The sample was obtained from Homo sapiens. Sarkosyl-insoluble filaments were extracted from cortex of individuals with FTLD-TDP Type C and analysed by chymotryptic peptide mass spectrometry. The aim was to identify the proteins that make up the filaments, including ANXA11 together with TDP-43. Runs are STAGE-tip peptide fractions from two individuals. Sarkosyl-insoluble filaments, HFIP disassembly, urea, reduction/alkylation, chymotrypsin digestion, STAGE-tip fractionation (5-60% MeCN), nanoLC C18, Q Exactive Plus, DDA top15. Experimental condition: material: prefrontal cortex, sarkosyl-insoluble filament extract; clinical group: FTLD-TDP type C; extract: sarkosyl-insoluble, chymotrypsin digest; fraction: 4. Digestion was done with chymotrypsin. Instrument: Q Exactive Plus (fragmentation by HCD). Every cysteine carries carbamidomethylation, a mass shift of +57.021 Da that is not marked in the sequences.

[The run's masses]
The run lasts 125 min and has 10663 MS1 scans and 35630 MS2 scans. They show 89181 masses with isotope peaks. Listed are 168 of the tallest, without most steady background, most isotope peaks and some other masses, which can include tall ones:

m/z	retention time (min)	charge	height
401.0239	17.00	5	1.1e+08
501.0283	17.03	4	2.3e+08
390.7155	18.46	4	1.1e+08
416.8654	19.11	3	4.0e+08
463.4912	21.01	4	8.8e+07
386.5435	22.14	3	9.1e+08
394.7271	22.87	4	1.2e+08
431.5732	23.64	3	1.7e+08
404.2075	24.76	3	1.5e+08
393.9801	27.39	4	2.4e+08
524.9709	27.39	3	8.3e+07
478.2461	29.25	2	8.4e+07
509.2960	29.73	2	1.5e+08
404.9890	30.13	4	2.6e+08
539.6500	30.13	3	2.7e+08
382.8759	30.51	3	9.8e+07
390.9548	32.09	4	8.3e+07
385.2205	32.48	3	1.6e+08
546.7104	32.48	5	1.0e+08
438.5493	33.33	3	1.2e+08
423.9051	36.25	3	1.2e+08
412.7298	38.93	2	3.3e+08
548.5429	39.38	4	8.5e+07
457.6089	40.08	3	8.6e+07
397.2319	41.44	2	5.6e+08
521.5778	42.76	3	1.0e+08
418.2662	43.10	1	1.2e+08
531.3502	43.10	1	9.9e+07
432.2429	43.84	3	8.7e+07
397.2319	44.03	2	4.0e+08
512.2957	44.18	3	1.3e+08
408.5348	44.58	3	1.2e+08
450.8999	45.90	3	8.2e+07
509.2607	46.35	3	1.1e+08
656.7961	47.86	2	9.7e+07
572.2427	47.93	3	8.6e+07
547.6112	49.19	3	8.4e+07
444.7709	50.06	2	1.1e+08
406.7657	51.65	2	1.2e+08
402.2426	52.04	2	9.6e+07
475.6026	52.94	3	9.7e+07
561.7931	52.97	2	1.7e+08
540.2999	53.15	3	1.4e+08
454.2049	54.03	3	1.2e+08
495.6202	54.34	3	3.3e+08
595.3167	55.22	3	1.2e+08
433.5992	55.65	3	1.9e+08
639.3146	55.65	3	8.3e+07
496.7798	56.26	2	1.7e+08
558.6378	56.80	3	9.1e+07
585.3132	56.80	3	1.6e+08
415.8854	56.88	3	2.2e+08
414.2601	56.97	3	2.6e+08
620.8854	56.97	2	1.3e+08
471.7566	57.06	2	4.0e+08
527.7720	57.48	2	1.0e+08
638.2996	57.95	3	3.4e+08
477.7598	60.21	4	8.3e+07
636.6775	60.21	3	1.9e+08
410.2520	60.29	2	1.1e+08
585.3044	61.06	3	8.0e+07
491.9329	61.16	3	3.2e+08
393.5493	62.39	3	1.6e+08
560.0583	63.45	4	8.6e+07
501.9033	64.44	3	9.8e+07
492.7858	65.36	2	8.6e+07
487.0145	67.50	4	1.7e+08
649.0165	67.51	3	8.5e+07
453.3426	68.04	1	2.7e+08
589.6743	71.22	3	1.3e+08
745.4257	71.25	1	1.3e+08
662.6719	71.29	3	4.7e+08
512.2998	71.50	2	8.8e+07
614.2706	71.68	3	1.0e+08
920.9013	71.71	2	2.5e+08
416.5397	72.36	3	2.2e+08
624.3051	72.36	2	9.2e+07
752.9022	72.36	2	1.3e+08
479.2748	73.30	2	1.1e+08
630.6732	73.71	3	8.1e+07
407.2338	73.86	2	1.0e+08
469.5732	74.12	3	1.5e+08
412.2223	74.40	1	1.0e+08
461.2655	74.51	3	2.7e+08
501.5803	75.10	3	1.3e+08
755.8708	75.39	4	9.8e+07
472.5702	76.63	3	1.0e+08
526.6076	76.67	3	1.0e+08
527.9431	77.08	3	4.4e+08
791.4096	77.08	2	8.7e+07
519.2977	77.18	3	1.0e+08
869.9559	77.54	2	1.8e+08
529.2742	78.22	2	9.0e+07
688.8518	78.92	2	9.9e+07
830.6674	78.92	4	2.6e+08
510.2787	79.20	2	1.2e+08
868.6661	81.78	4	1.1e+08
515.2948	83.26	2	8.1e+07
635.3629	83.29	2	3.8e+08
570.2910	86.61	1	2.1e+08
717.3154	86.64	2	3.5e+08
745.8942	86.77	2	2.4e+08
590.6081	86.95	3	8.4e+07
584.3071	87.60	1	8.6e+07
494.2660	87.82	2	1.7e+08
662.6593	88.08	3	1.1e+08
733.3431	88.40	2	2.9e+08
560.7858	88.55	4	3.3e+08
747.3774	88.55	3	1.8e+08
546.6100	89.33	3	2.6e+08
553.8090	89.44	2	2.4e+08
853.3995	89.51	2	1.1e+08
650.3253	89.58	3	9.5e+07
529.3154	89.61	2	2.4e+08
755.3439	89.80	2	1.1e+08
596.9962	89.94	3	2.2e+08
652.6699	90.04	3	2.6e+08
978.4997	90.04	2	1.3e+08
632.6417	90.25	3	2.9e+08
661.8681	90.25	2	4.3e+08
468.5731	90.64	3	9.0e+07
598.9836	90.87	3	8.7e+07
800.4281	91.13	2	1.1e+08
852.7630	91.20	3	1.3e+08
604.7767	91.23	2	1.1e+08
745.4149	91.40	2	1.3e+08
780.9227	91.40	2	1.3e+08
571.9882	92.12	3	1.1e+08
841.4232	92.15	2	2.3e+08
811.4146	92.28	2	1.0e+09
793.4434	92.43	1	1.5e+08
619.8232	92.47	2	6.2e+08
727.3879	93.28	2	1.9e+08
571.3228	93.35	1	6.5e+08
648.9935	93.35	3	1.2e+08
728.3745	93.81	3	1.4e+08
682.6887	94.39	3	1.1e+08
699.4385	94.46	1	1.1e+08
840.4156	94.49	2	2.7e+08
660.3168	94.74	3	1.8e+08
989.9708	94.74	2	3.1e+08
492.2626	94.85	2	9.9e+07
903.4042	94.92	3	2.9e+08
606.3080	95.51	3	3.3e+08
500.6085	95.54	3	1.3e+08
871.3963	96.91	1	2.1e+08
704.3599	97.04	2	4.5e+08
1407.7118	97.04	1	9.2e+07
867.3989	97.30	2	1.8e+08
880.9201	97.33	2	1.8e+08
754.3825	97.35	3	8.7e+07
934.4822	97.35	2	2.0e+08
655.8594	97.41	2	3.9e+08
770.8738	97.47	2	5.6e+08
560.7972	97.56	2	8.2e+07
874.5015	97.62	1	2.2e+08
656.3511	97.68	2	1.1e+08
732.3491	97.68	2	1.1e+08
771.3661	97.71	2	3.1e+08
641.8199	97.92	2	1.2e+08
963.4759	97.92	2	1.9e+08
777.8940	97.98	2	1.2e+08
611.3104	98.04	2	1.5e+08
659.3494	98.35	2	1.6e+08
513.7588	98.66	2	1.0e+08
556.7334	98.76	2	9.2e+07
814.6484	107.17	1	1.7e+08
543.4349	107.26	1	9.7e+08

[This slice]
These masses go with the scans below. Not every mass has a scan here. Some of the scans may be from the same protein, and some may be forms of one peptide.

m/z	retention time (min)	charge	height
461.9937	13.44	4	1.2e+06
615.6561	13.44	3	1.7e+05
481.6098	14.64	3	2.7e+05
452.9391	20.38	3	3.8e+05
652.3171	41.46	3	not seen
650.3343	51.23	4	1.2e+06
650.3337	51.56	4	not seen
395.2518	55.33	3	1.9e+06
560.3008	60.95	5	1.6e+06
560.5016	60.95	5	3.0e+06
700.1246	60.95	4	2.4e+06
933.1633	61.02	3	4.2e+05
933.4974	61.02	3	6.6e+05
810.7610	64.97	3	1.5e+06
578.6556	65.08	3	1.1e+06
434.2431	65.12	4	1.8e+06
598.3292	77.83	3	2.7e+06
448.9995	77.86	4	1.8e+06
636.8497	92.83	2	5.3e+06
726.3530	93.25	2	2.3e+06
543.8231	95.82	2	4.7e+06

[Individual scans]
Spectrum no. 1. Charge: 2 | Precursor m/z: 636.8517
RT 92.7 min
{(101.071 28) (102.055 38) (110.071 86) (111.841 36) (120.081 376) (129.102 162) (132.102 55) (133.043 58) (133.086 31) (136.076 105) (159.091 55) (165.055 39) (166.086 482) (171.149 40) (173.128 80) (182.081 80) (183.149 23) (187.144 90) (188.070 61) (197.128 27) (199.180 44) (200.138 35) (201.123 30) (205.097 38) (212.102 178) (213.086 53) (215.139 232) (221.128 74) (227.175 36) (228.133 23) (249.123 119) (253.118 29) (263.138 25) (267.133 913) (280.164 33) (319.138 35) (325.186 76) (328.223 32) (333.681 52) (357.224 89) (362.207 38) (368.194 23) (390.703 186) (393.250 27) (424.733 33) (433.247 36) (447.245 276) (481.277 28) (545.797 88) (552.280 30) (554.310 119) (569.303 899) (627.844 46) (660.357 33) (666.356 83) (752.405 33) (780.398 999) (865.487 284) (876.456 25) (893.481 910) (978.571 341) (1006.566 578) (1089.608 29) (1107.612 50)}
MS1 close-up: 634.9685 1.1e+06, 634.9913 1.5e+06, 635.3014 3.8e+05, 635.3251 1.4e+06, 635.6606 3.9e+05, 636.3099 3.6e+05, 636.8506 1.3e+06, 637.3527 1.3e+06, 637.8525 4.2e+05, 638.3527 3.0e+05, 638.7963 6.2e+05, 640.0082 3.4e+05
Best hit: RSLPDPNLITF
P(correct): 99%
Fragment assignments:
166.086  y1
267.133  y2
357.224  b3
569.303  b5
666.356  b6
333.681  b6(2+)
780.398  b7
390.703  b7(2+)
893.481  b8
447.245  b8(2+)
1006.566  b9
1107.612  b10
554.310  b10(2+)
249.123  y2-H2O
362.207  y3-H2O
552.280  b5-NH3
876.456  b8-NH3
1089.608  b10-H2O
545.797  b10-NH3(2+)
752.405  a7
865.487  a8
978.571  a9
627.844  precursor-H2O(2+)
173.128  int SL-CO
187.144  int IT-CO
197.128  int IT-H2O
199.180  int LI-CO
200.138  int NL-CO
201.123  int SL
212.102  int PN
213.086  int PD
215.139  int IT
227.175  int LI
228.133  int NL
325.186  int PNL
328.223  int LIT
120.081  imm(F)

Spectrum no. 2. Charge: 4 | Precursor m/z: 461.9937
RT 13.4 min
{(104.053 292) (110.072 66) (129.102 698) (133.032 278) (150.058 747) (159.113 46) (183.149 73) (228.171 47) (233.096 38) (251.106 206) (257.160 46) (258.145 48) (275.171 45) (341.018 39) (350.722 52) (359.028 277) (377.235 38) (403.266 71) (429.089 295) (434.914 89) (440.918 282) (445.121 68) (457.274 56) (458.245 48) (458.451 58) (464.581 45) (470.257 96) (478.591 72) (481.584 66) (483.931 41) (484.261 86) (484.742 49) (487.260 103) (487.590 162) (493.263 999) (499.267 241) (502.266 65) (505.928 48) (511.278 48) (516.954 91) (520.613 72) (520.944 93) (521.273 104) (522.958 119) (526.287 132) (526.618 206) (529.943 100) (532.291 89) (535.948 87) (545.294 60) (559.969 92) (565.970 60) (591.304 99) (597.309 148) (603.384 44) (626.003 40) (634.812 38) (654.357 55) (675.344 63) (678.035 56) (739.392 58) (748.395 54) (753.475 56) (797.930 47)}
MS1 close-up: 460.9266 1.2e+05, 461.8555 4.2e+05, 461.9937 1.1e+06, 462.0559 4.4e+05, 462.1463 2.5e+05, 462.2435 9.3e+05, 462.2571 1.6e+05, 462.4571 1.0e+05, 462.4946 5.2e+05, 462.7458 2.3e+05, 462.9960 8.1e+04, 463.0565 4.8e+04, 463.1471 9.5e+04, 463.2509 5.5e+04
Best hit: KVKGPKDSKDSHTSVTM
P(correct): 90%
Fragment assignments:
150.058  y1
251.106  y2
228.171  b2
377.235  b7(2+)
654.357  b12(2+)
470.257  b13(3+)
748.395  b14(2+)
499.267  b14(3+)
797.930  b15(2+)
532.291  b15(3+)
565.970  b16(3+)
233.096  y2-H2O
739.392  b14-H2O(2+)
104.053  imm(M)
110.072  imm(H)

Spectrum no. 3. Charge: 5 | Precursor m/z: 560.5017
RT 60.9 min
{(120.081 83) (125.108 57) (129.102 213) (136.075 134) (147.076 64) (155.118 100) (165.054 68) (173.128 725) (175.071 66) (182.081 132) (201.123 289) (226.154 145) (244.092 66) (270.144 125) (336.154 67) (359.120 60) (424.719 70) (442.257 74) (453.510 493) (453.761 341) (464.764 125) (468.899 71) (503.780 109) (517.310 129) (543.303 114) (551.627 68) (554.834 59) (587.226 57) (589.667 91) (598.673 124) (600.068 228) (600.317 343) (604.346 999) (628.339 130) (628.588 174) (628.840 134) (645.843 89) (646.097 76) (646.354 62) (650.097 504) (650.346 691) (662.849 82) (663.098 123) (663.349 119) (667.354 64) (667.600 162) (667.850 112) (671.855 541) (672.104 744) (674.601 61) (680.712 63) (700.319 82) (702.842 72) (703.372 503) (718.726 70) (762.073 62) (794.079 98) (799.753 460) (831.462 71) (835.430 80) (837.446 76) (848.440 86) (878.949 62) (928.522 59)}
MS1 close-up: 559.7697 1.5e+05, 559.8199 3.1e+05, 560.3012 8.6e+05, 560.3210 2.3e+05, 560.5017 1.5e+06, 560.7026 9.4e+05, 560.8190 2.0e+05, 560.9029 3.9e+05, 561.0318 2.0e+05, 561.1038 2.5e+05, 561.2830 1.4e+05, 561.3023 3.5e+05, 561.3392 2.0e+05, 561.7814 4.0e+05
Best hit: LSSINEDIDPRRTAVTTPKGETRQL via the M+1 peak
P(correct): 90%
Fragment assignments:
517.310  y4
646.354  y5
703.372  y6
831.462  y7
928.522  y8
464.764  y8(2+)
604.346  y16(3+)
718.726  y19(3+)
799.753  y21(3+)
837.446  y22(3+)
201.123  b2
628.339  y5-H2O
270.144  b3-H2O
173.128  a2
359.120  int NED

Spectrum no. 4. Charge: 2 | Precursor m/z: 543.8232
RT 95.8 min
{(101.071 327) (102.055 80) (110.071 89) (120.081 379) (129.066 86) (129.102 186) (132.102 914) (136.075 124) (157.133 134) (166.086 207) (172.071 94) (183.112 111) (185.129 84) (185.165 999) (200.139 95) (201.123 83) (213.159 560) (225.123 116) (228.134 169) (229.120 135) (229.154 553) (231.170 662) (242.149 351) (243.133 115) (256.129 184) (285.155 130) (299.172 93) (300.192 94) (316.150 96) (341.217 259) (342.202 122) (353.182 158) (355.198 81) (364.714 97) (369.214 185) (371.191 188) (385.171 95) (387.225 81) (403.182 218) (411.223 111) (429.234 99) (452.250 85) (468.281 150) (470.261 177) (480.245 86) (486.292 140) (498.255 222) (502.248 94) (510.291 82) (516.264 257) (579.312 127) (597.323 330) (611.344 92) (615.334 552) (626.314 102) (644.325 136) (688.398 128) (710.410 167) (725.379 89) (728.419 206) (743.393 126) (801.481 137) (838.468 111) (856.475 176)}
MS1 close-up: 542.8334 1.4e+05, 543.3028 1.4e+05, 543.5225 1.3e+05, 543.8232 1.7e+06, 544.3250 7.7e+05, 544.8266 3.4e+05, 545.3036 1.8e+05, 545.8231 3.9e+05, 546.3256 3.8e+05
Best hit: VLSSVELQVL
P(correct): 99%
Fragment assignments:
132.102  y1
231.170  y2
213.159  b2
300.192  b3
387.225  b4
486.292  b5
615.334  b6
728.419  b7
856.475  b8
341.217  y3-H2O
342.202  y3-NH3
369.214  b4-H2O
468.281  b5-H2O
597.323  b6-H2O
710.410  b7-H2O
838.468  b8-H2O
185.165  a2
183.112  int LS-H2O
200.139  int QV-CO
201.123  int LS
225.123  int EL-H2O
228.134  int QV
229.120  int VE
242.149  int LQ
243.133  int EL
316.150  int SVE
353.182  int ELQ-H2O
371.191  int ELQ
403.182  int SSVE
429.234  int SVEL
470.261  int VELQ
101.071  imm(Q)
102.055  imm(E)

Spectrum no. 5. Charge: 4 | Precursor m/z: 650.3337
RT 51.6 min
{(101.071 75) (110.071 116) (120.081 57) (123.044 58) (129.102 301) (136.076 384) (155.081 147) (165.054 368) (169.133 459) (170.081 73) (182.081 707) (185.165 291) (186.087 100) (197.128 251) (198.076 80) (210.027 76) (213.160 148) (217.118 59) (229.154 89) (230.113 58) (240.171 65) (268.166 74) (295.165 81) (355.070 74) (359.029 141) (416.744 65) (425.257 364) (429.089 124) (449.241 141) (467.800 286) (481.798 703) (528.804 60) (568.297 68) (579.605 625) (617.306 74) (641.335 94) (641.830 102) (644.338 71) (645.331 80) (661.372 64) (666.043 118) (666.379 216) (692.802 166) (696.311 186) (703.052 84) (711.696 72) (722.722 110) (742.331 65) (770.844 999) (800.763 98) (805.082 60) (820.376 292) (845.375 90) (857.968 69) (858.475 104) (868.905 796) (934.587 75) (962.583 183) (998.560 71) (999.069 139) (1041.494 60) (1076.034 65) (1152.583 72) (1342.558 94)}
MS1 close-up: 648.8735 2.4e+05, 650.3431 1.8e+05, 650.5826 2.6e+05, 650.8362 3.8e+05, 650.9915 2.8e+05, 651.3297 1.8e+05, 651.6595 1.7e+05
Best hit: KLRTVHNIPVTSNKDDDESPGLY
P(correct): 90%
Fragment assignments:
182.081  y1
295.165  y2
449.241  y4
425.257  b7(2+)
962.583  b8
481.798  b8(2+)
1152.583  b21(2+)
1041.494  y19-H2O(2+)
416.744  b7-NH3(2+)
934.587  a8
268.166  int PGL
110.071  imm(H)
136.076  imm(Y)

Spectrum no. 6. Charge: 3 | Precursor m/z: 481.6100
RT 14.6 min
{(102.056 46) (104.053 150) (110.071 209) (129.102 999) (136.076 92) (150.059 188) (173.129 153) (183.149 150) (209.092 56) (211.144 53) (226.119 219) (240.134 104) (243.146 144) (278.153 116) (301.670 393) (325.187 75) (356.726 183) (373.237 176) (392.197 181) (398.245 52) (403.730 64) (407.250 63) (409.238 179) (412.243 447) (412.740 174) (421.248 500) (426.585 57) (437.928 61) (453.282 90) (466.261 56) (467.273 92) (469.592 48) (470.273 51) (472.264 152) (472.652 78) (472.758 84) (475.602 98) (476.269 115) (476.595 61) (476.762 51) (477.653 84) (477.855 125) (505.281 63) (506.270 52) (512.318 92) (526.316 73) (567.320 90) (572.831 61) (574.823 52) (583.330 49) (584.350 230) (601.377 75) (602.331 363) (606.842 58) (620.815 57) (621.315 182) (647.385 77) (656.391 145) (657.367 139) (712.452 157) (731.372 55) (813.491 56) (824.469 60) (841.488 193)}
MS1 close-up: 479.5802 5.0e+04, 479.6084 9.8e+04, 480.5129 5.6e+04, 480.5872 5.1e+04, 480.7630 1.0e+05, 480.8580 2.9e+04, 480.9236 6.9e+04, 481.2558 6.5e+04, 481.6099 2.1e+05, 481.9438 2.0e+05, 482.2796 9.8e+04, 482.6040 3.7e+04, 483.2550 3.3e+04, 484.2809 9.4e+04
Best hit: KRVAEKEPINKM
P(correct): 99%
Fragment assignments:
150.059  y1
278.153  y2
392.197  y3
505.281  y4
602.331  y5
301.670  y5(2+)
731.372  y6
584.350  b5
712.452  b6
356.726  b6(2+)
841.488  b7
421.248  b7(2+)
526.316  b9(2+)
647.385  b11(2+)
567.320  b5-NH3
824.469  b7-NH3
412.243  b7-H2O(2+)
412.740  b7-NH3(2+)
574.823  b10-NH3(2+)
813.491  a7
475.602  precursor-H2O(3+)
183.149  int PI-CO
211.144  int PI
243.146  int NK
325.187  int PIN
453.282  int PINK
102.056  imm(E)
104.053  imm(M)

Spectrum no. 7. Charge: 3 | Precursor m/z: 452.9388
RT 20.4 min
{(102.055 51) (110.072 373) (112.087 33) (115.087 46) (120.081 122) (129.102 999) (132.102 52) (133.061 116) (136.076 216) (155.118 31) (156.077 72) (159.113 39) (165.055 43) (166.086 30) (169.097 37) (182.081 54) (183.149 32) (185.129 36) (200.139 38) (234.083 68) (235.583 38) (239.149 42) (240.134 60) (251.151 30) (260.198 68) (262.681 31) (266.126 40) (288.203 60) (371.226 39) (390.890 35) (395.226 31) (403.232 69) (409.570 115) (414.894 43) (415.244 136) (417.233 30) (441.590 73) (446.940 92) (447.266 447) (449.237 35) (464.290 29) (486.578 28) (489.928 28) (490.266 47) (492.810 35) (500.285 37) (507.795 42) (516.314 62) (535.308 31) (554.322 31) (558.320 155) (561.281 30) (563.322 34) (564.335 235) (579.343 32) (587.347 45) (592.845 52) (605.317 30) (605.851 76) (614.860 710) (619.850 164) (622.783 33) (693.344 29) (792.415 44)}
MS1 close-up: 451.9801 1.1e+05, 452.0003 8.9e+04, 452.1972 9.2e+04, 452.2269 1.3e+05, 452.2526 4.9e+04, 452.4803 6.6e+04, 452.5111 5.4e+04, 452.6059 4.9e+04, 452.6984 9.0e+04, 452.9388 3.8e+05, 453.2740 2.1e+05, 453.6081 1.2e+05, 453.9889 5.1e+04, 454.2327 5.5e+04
Best hit: KTKRGQAALDRL
P(correct): 99%
Fragment assignments:
132.102  y1
288.203  y2
403.232  y3
516.314  y4
587.347  y5
500.285  y9(2+)
564.335  y10(2+)
614.860  y11(2+)
535.308  b10(2+)
605.851  y11-H2O(2+)
446.940  precursor-H2O(3+)
447.266  precursor-NH3(3+)
112.087  imm(R-NH3)

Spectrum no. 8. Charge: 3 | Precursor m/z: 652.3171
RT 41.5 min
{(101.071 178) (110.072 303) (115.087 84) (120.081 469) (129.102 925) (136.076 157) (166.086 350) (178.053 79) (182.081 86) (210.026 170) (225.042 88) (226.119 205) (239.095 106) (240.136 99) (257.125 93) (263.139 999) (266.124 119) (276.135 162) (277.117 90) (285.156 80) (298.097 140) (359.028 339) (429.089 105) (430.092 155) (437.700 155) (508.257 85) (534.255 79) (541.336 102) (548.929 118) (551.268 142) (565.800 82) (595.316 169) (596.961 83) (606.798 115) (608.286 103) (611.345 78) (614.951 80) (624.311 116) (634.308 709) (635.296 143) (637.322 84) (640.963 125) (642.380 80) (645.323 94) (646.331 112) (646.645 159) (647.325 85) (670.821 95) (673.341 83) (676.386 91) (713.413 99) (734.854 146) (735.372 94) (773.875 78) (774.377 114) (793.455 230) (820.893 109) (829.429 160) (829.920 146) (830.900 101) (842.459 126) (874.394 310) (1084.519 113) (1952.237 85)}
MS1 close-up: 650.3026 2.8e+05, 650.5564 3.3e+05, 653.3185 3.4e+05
Best hit: KVALETAEKCSQSNNQF via the M+1 peak
P(correct): 99%
Fragment assignments:
166.086  y1
541.336  b5
642.380  b6
713.413  b7
842.459  b8
565.800  b10(2+)
673.341  b12(2+)
773.875  b14(2+)
830.900  b15(2+)
276.135  y2-H2O
277.117  y2-NH3
101.071  imm(Q)
120.081  imm(F)
774.377  b14(2+) M+1

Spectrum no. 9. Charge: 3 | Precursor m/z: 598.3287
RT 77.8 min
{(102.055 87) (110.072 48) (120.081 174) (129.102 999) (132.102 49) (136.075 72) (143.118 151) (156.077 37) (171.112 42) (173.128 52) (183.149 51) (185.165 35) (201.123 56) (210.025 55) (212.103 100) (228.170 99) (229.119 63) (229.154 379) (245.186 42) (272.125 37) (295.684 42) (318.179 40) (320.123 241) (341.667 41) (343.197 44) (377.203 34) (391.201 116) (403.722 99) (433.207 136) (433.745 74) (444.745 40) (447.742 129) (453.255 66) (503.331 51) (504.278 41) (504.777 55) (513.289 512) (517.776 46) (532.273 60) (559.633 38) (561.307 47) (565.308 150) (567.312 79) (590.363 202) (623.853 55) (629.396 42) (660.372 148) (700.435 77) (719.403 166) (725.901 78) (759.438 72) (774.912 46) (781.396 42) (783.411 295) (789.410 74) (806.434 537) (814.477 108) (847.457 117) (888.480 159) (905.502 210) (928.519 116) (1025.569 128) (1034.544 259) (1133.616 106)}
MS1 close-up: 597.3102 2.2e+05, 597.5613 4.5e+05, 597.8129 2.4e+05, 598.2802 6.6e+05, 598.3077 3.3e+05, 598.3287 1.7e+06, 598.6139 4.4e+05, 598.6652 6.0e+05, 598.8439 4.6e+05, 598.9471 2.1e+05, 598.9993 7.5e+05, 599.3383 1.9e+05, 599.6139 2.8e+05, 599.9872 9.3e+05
Best hit: VKDGFLVEVSESSRKL
P(correct): 99%
Fragment assignments:
132.102  y1
503.331  y4
590.363  y5
295.684  y5(2+)
719.403  y6
806.434  y7
403.722  y7(2+)
905.502  y8
453.255  y8(2+)
1034.544  y9
517.776  y9(2+)
1133.616  y10
567.312  y10(2+)
623.853  y11(2+)
725.901  y13(2+)
783.411  y14(2+)
847.457  y15(2+)
565.308  y15(3+)
228.170  b2
343.197  b3
660.372  b6
759.438  b7
888.480  b8
444.745  b8(2+)
789.410  y7-NH3
201.123  int VE-CO
229.119  int VE
318.179  int GFL
320.123  int DGF
433.207  int DGFL
102.055  imm(E)
120.081  imm(F)

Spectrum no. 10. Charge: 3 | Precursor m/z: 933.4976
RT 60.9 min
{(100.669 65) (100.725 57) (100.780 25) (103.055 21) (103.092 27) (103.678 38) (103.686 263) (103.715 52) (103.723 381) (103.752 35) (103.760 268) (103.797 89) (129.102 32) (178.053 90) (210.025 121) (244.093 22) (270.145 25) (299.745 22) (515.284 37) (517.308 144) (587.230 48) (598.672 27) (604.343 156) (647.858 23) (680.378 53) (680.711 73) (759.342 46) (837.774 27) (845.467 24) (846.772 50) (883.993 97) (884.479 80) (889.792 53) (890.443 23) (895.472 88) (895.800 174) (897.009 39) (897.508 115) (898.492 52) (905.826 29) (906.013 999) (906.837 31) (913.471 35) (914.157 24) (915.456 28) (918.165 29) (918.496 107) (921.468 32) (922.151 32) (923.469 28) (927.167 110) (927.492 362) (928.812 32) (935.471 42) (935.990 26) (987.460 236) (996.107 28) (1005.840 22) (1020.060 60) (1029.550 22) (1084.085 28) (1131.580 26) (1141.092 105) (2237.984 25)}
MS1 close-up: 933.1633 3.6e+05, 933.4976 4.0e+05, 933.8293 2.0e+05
Best hit: LSSINEDIDPRRTAVTTPKGETRQL via the M+1 peak
P(correct): 90%
Fragment assignments:
517.308  y4
1029.550  y9
906.013  y16(2+)
1020.060  y18(2+)
895.472  y24(3+)
515.284  b5
759.342  b7
987.460  b9
935.471  b17(2+)
1141.092  b21(2+)
897.009  y16-H2O(2+)
897.508  y16-NH3(2+)
270.145  b3-H2O
927.167  precursor-H2O(3+)
927.492  precursor-NH3(3+)
244.093  int NE
895.800  y24(3+) M+1

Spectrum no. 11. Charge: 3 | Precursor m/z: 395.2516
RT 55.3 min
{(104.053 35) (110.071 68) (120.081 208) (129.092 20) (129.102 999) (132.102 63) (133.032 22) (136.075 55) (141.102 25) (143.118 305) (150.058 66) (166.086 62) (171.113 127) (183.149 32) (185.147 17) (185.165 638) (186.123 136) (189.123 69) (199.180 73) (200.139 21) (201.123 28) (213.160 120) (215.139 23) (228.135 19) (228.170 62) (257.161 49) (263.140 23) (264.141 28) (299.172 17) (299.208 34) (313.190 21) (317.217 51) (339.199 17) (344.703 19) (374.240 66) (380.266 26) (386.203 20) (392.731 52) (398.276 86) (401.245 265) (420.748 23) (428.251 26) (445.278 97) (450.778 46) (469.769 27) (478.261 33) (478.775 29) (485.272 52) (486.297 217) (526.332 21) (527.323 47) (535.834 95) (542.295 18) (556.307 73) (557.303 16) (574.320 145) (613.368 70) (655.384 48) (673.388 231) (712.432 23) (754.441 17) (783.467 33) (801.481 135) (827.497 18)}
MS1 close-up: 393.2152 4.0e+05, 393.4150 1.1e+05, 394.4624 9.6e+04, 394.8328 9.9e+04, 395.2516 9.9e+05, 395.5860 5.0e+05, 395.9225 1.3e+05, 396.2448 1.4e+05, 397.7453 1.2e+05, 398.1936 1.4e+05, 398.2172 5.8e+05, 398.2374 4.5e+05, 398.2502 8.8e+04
Best hit: LVAVKVEAGKGL
P(correct): 99%
Fragment assignments:
132.102  y1
189.123  y2
317.217  y3
374.240  y4
445.278  y5
574.320  y6
673.388  y7
801.481  y8
401.245  y8(2+)
450.778  y9(2+)
486.297  y10(2+)
535.834  y11(2+)
213.160  b2
171.113  y2-H2O
299.208  y3-H2O
428.251  y5-NH3
556.307  y6-H2O
655.384  y7-H2O
783.467  y8-H2O
392.731  y8-NH3(2+)
527.323  y11-NH3(2+)
185.165  a2
186.123  int GK
228.170  int VK
257.161  int AGK
386.203  int EAGK
398.276  int VAVK

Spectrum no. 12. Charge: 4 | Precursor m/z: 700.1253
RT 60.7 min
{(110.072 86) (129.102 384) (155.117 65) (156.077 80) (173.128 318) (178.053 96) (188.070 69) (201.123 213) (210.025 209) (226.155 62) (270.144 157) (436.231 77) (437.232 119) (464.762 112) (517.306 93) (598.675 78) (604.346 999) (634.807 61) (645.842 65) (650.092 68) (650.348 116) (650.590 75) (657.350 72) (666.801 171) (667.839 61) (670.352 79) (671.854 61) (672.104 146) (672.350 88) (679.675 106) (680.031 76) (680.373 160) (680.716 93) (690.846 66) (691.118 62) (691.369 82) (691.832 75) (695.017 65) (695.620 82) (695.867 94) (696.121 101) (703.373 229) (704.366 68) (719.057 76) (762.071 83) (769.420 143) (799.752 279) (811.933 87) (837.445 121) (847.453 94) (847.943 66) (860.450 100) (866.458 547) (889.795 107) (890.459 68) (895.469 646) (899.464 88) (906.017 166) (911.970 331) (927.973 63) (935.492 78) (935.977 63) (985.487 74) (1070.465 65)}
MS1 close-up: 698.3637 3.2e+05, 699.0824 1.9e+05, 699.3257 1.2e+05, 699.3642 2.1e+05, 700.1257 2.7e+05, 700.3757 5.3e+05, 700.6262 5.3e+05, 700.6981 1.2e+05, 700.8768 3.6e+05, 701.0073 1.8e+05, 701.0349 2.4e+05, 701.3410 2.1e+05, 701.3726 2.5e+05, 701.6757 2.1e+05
Best hit: LSSINEDIDPRRTAVTTPKGETRQL
P(correct): 90%
Fragment assignments:
517.306  y4
703.373  y6
464.762  y8(2+)
906.017  y16(2+)
604.346  y16(3+)
680.373  y18(3+)
799.752  y21(3+)
837.445  y22(3+)
866.458  y23(3+)
650.092  y23(4+)
895.469  y24(3+)
671.854  y24(4+)
201.123  b2
935.492  b17(2+)
270.144  b3-H2O
173.128  a2
695.620  precursor-H2O(4+)
695.867  precursor-NH3(4+)
226.155  int PK
650.348  y23(4+) M+1
672.104  y24(4+) M+1
672.350  y24(4+) M+2
696.121  precursor-NH3(4+) M+1

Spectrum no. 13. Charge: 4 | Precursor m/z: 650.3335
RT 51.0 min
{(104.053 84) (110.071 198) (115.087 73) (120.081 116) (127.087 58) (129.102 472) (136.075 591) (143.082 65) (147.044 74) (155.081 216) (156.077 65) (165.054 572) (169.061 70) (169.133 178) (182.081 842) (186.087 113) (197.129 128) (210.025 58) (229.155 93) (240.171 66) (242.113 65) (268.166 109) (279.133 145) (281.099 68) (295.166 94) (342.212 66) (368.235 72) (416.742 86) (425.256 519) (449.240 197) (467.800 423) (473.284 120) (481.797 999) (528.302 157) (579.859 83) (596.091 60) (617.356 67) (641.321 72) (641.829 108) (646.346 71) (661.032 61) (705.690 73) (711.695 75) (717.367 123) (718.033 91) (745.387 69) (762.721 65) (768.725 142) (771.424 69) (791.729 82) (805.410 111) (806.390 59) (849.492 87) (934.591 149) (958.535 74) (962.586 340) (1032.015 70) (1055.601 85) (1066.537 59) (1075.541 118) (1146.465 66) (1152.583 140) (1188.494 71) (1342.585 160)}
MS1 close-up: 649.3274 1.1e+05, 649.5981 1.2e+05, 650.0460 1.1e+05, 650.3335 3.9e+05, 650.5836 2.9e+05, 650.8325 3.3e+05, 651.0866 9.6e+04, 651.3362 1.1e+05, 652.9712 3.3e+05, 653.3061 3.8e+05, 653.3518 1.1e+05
The same precursor as scan 5. Recurring here: scan 5's b7(2+), b8, b8(2+), b21(2+), y1, y2 and y4.
Best hit: KLRTVHNIPVTSNKDDDESPGLY
P(correct): 90%
Fragment assignments:
182.081  y1
295.166  y2
449.240  y4
368.235  b6(2+)
425.256  b7(2+)
962.586  b8
481.797  b8(2+)
579.859  b10(2+)
1032.015  b18(2+)
1075.541  b19(2+)
717.367  b19(3+)
1152.583  b21(2+)
768.725  b21(3+)
416.742  b7-NH3(2+)
473.284  b8-NH3(2+)
1066.537  b19-H2O(2+)
934.591  a8
127.087  int PG-CO
155.081  int PG
169.133  int PV-CO
197.129  int PV
242.113  int SPG
268.166  int PGL
110.071  imm(H)
136.075  imm(Y)

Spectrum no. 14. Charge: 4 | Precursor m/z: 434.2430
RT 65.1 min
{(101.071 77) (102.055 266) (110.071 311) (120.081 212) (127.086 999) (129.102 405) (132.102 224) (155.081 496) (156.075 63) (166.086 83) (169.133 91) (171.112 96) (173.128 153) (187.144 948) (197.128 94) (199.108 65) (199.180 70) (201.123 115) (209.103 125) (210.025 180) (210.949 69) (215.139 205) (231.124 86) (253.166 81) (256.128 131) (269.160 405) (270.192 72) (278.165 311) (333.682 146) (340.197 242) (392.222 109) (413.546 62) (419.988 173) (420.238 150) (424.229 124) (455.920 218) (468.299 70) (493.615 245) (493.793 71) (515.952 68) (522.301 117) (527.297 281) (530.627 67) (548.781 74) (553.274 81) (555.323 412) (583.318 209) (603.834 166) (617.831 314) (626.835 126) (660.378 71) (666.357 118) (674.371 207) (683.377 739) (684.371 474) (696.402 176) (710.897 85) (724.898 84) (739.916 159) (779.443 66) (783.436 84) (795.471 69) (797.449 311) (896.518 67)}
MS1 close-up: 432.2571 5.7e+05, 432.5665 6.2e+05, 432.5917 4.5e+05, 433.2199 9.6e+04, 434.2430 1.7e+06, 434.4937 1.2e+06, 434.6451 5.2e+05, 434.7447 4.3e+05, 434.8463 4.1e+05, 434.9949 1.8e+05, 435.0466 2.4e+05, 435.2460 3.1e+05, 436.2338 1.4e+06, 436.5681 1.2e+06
Best hit: GPTLLRPSEVESKAHL
P(correct): 99%
Fragment assignments:
132.102  y1
269.160  y2
340.197  y3
555.323  y5
278.165  y5(2+)
684.371  y6
783.436  y7
392.222  y7(2+)
548.781  y10(2+)
626.835  y11(2+)
683.377  y12(2+)
455.920  y12(3+)
739.916  y13(2+)
493.615  y13(3+)
527.297  y14(3+)
419.988  y15(4+)
155.081  b2
256.128  b3
666.357  y6-H2O
333.682  y6-H2O(2+)
617.831  y11-H2O(2+)
674.371  y12-H2O(2+)
127.086  a2
171.112  int PT-CO
187.144  int TL-CO
197.128  int TL-H2O
199.108  int PT
209.103  int AH
215.139  int TL
270.192  int LR
424.229  int SKAH
102.055  imm(E)
110.071  imm(H)
420.238  y15(4+) M+1

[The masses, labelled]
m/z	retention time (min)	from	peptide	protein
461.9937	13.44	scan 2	KVKGPKDSKDSHTSVTM	ABR
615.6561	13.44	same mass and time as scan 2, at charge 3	KVKGPKDSKDSHTSVTM	ABR
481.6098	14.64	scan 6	KRVAEKEPINKM	ABR
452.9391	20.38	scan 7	KTKRGQAALDRL	RPL13A
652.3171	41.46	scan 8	KVALETAEKCSQSNNQF via the M+1 peak	ABR
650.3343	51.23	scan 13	KLRTVHNIPVTSNKDDDESPGLY	ABR
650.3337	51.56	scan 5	KLRTVHNIPVTSNKDDDESPGLY	ABR
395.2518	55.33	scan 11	LVAVKVEAGKGL	a variant or close relative of ABR
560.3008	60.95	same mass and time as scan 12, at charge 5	LSSINEDIDPRRTAVTTPKGETRQL	ABR
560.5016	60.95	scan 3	LSSINEDIDPRRTAVTTPKGETRQL via the M+1 peak	ABR
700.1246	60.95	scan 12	LSSINEDIDPRRTAVTTPKGETRQL	ABR
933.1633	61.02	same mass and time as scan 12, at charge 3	LSSINEDIDPRRTAVTTPKGETRQL	ABR
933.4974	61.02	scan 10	LSSINEDIDPRRTAVTTPKGETRQL via the M+1 peak	ABR
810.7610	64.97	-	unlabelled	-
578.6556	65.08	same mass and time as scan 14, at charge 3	GPTLLRPSEVESKAHL	ABR
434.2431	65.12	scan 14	GPTLLRPSEVESKAHL	ABR
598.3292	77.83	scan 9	VKDGFLVEVSESSRKL	ABR
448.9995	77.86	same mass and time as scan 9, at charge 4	VKDGFLVEVSESSRKL	ABR
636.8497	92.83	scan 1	RSLPDPNLITF	ABR
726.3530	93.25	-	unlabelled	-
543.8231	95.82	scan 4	VLSSVELQVL	ABR

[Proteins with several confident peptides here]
- Scans 1, 2, 3, 4, 5, 6, 8, 9, 10, 11, 12, 13 and 14: 10 peptides of Active breakpoint cluster region-related protein (ABR, Q12979) or of its close relatives.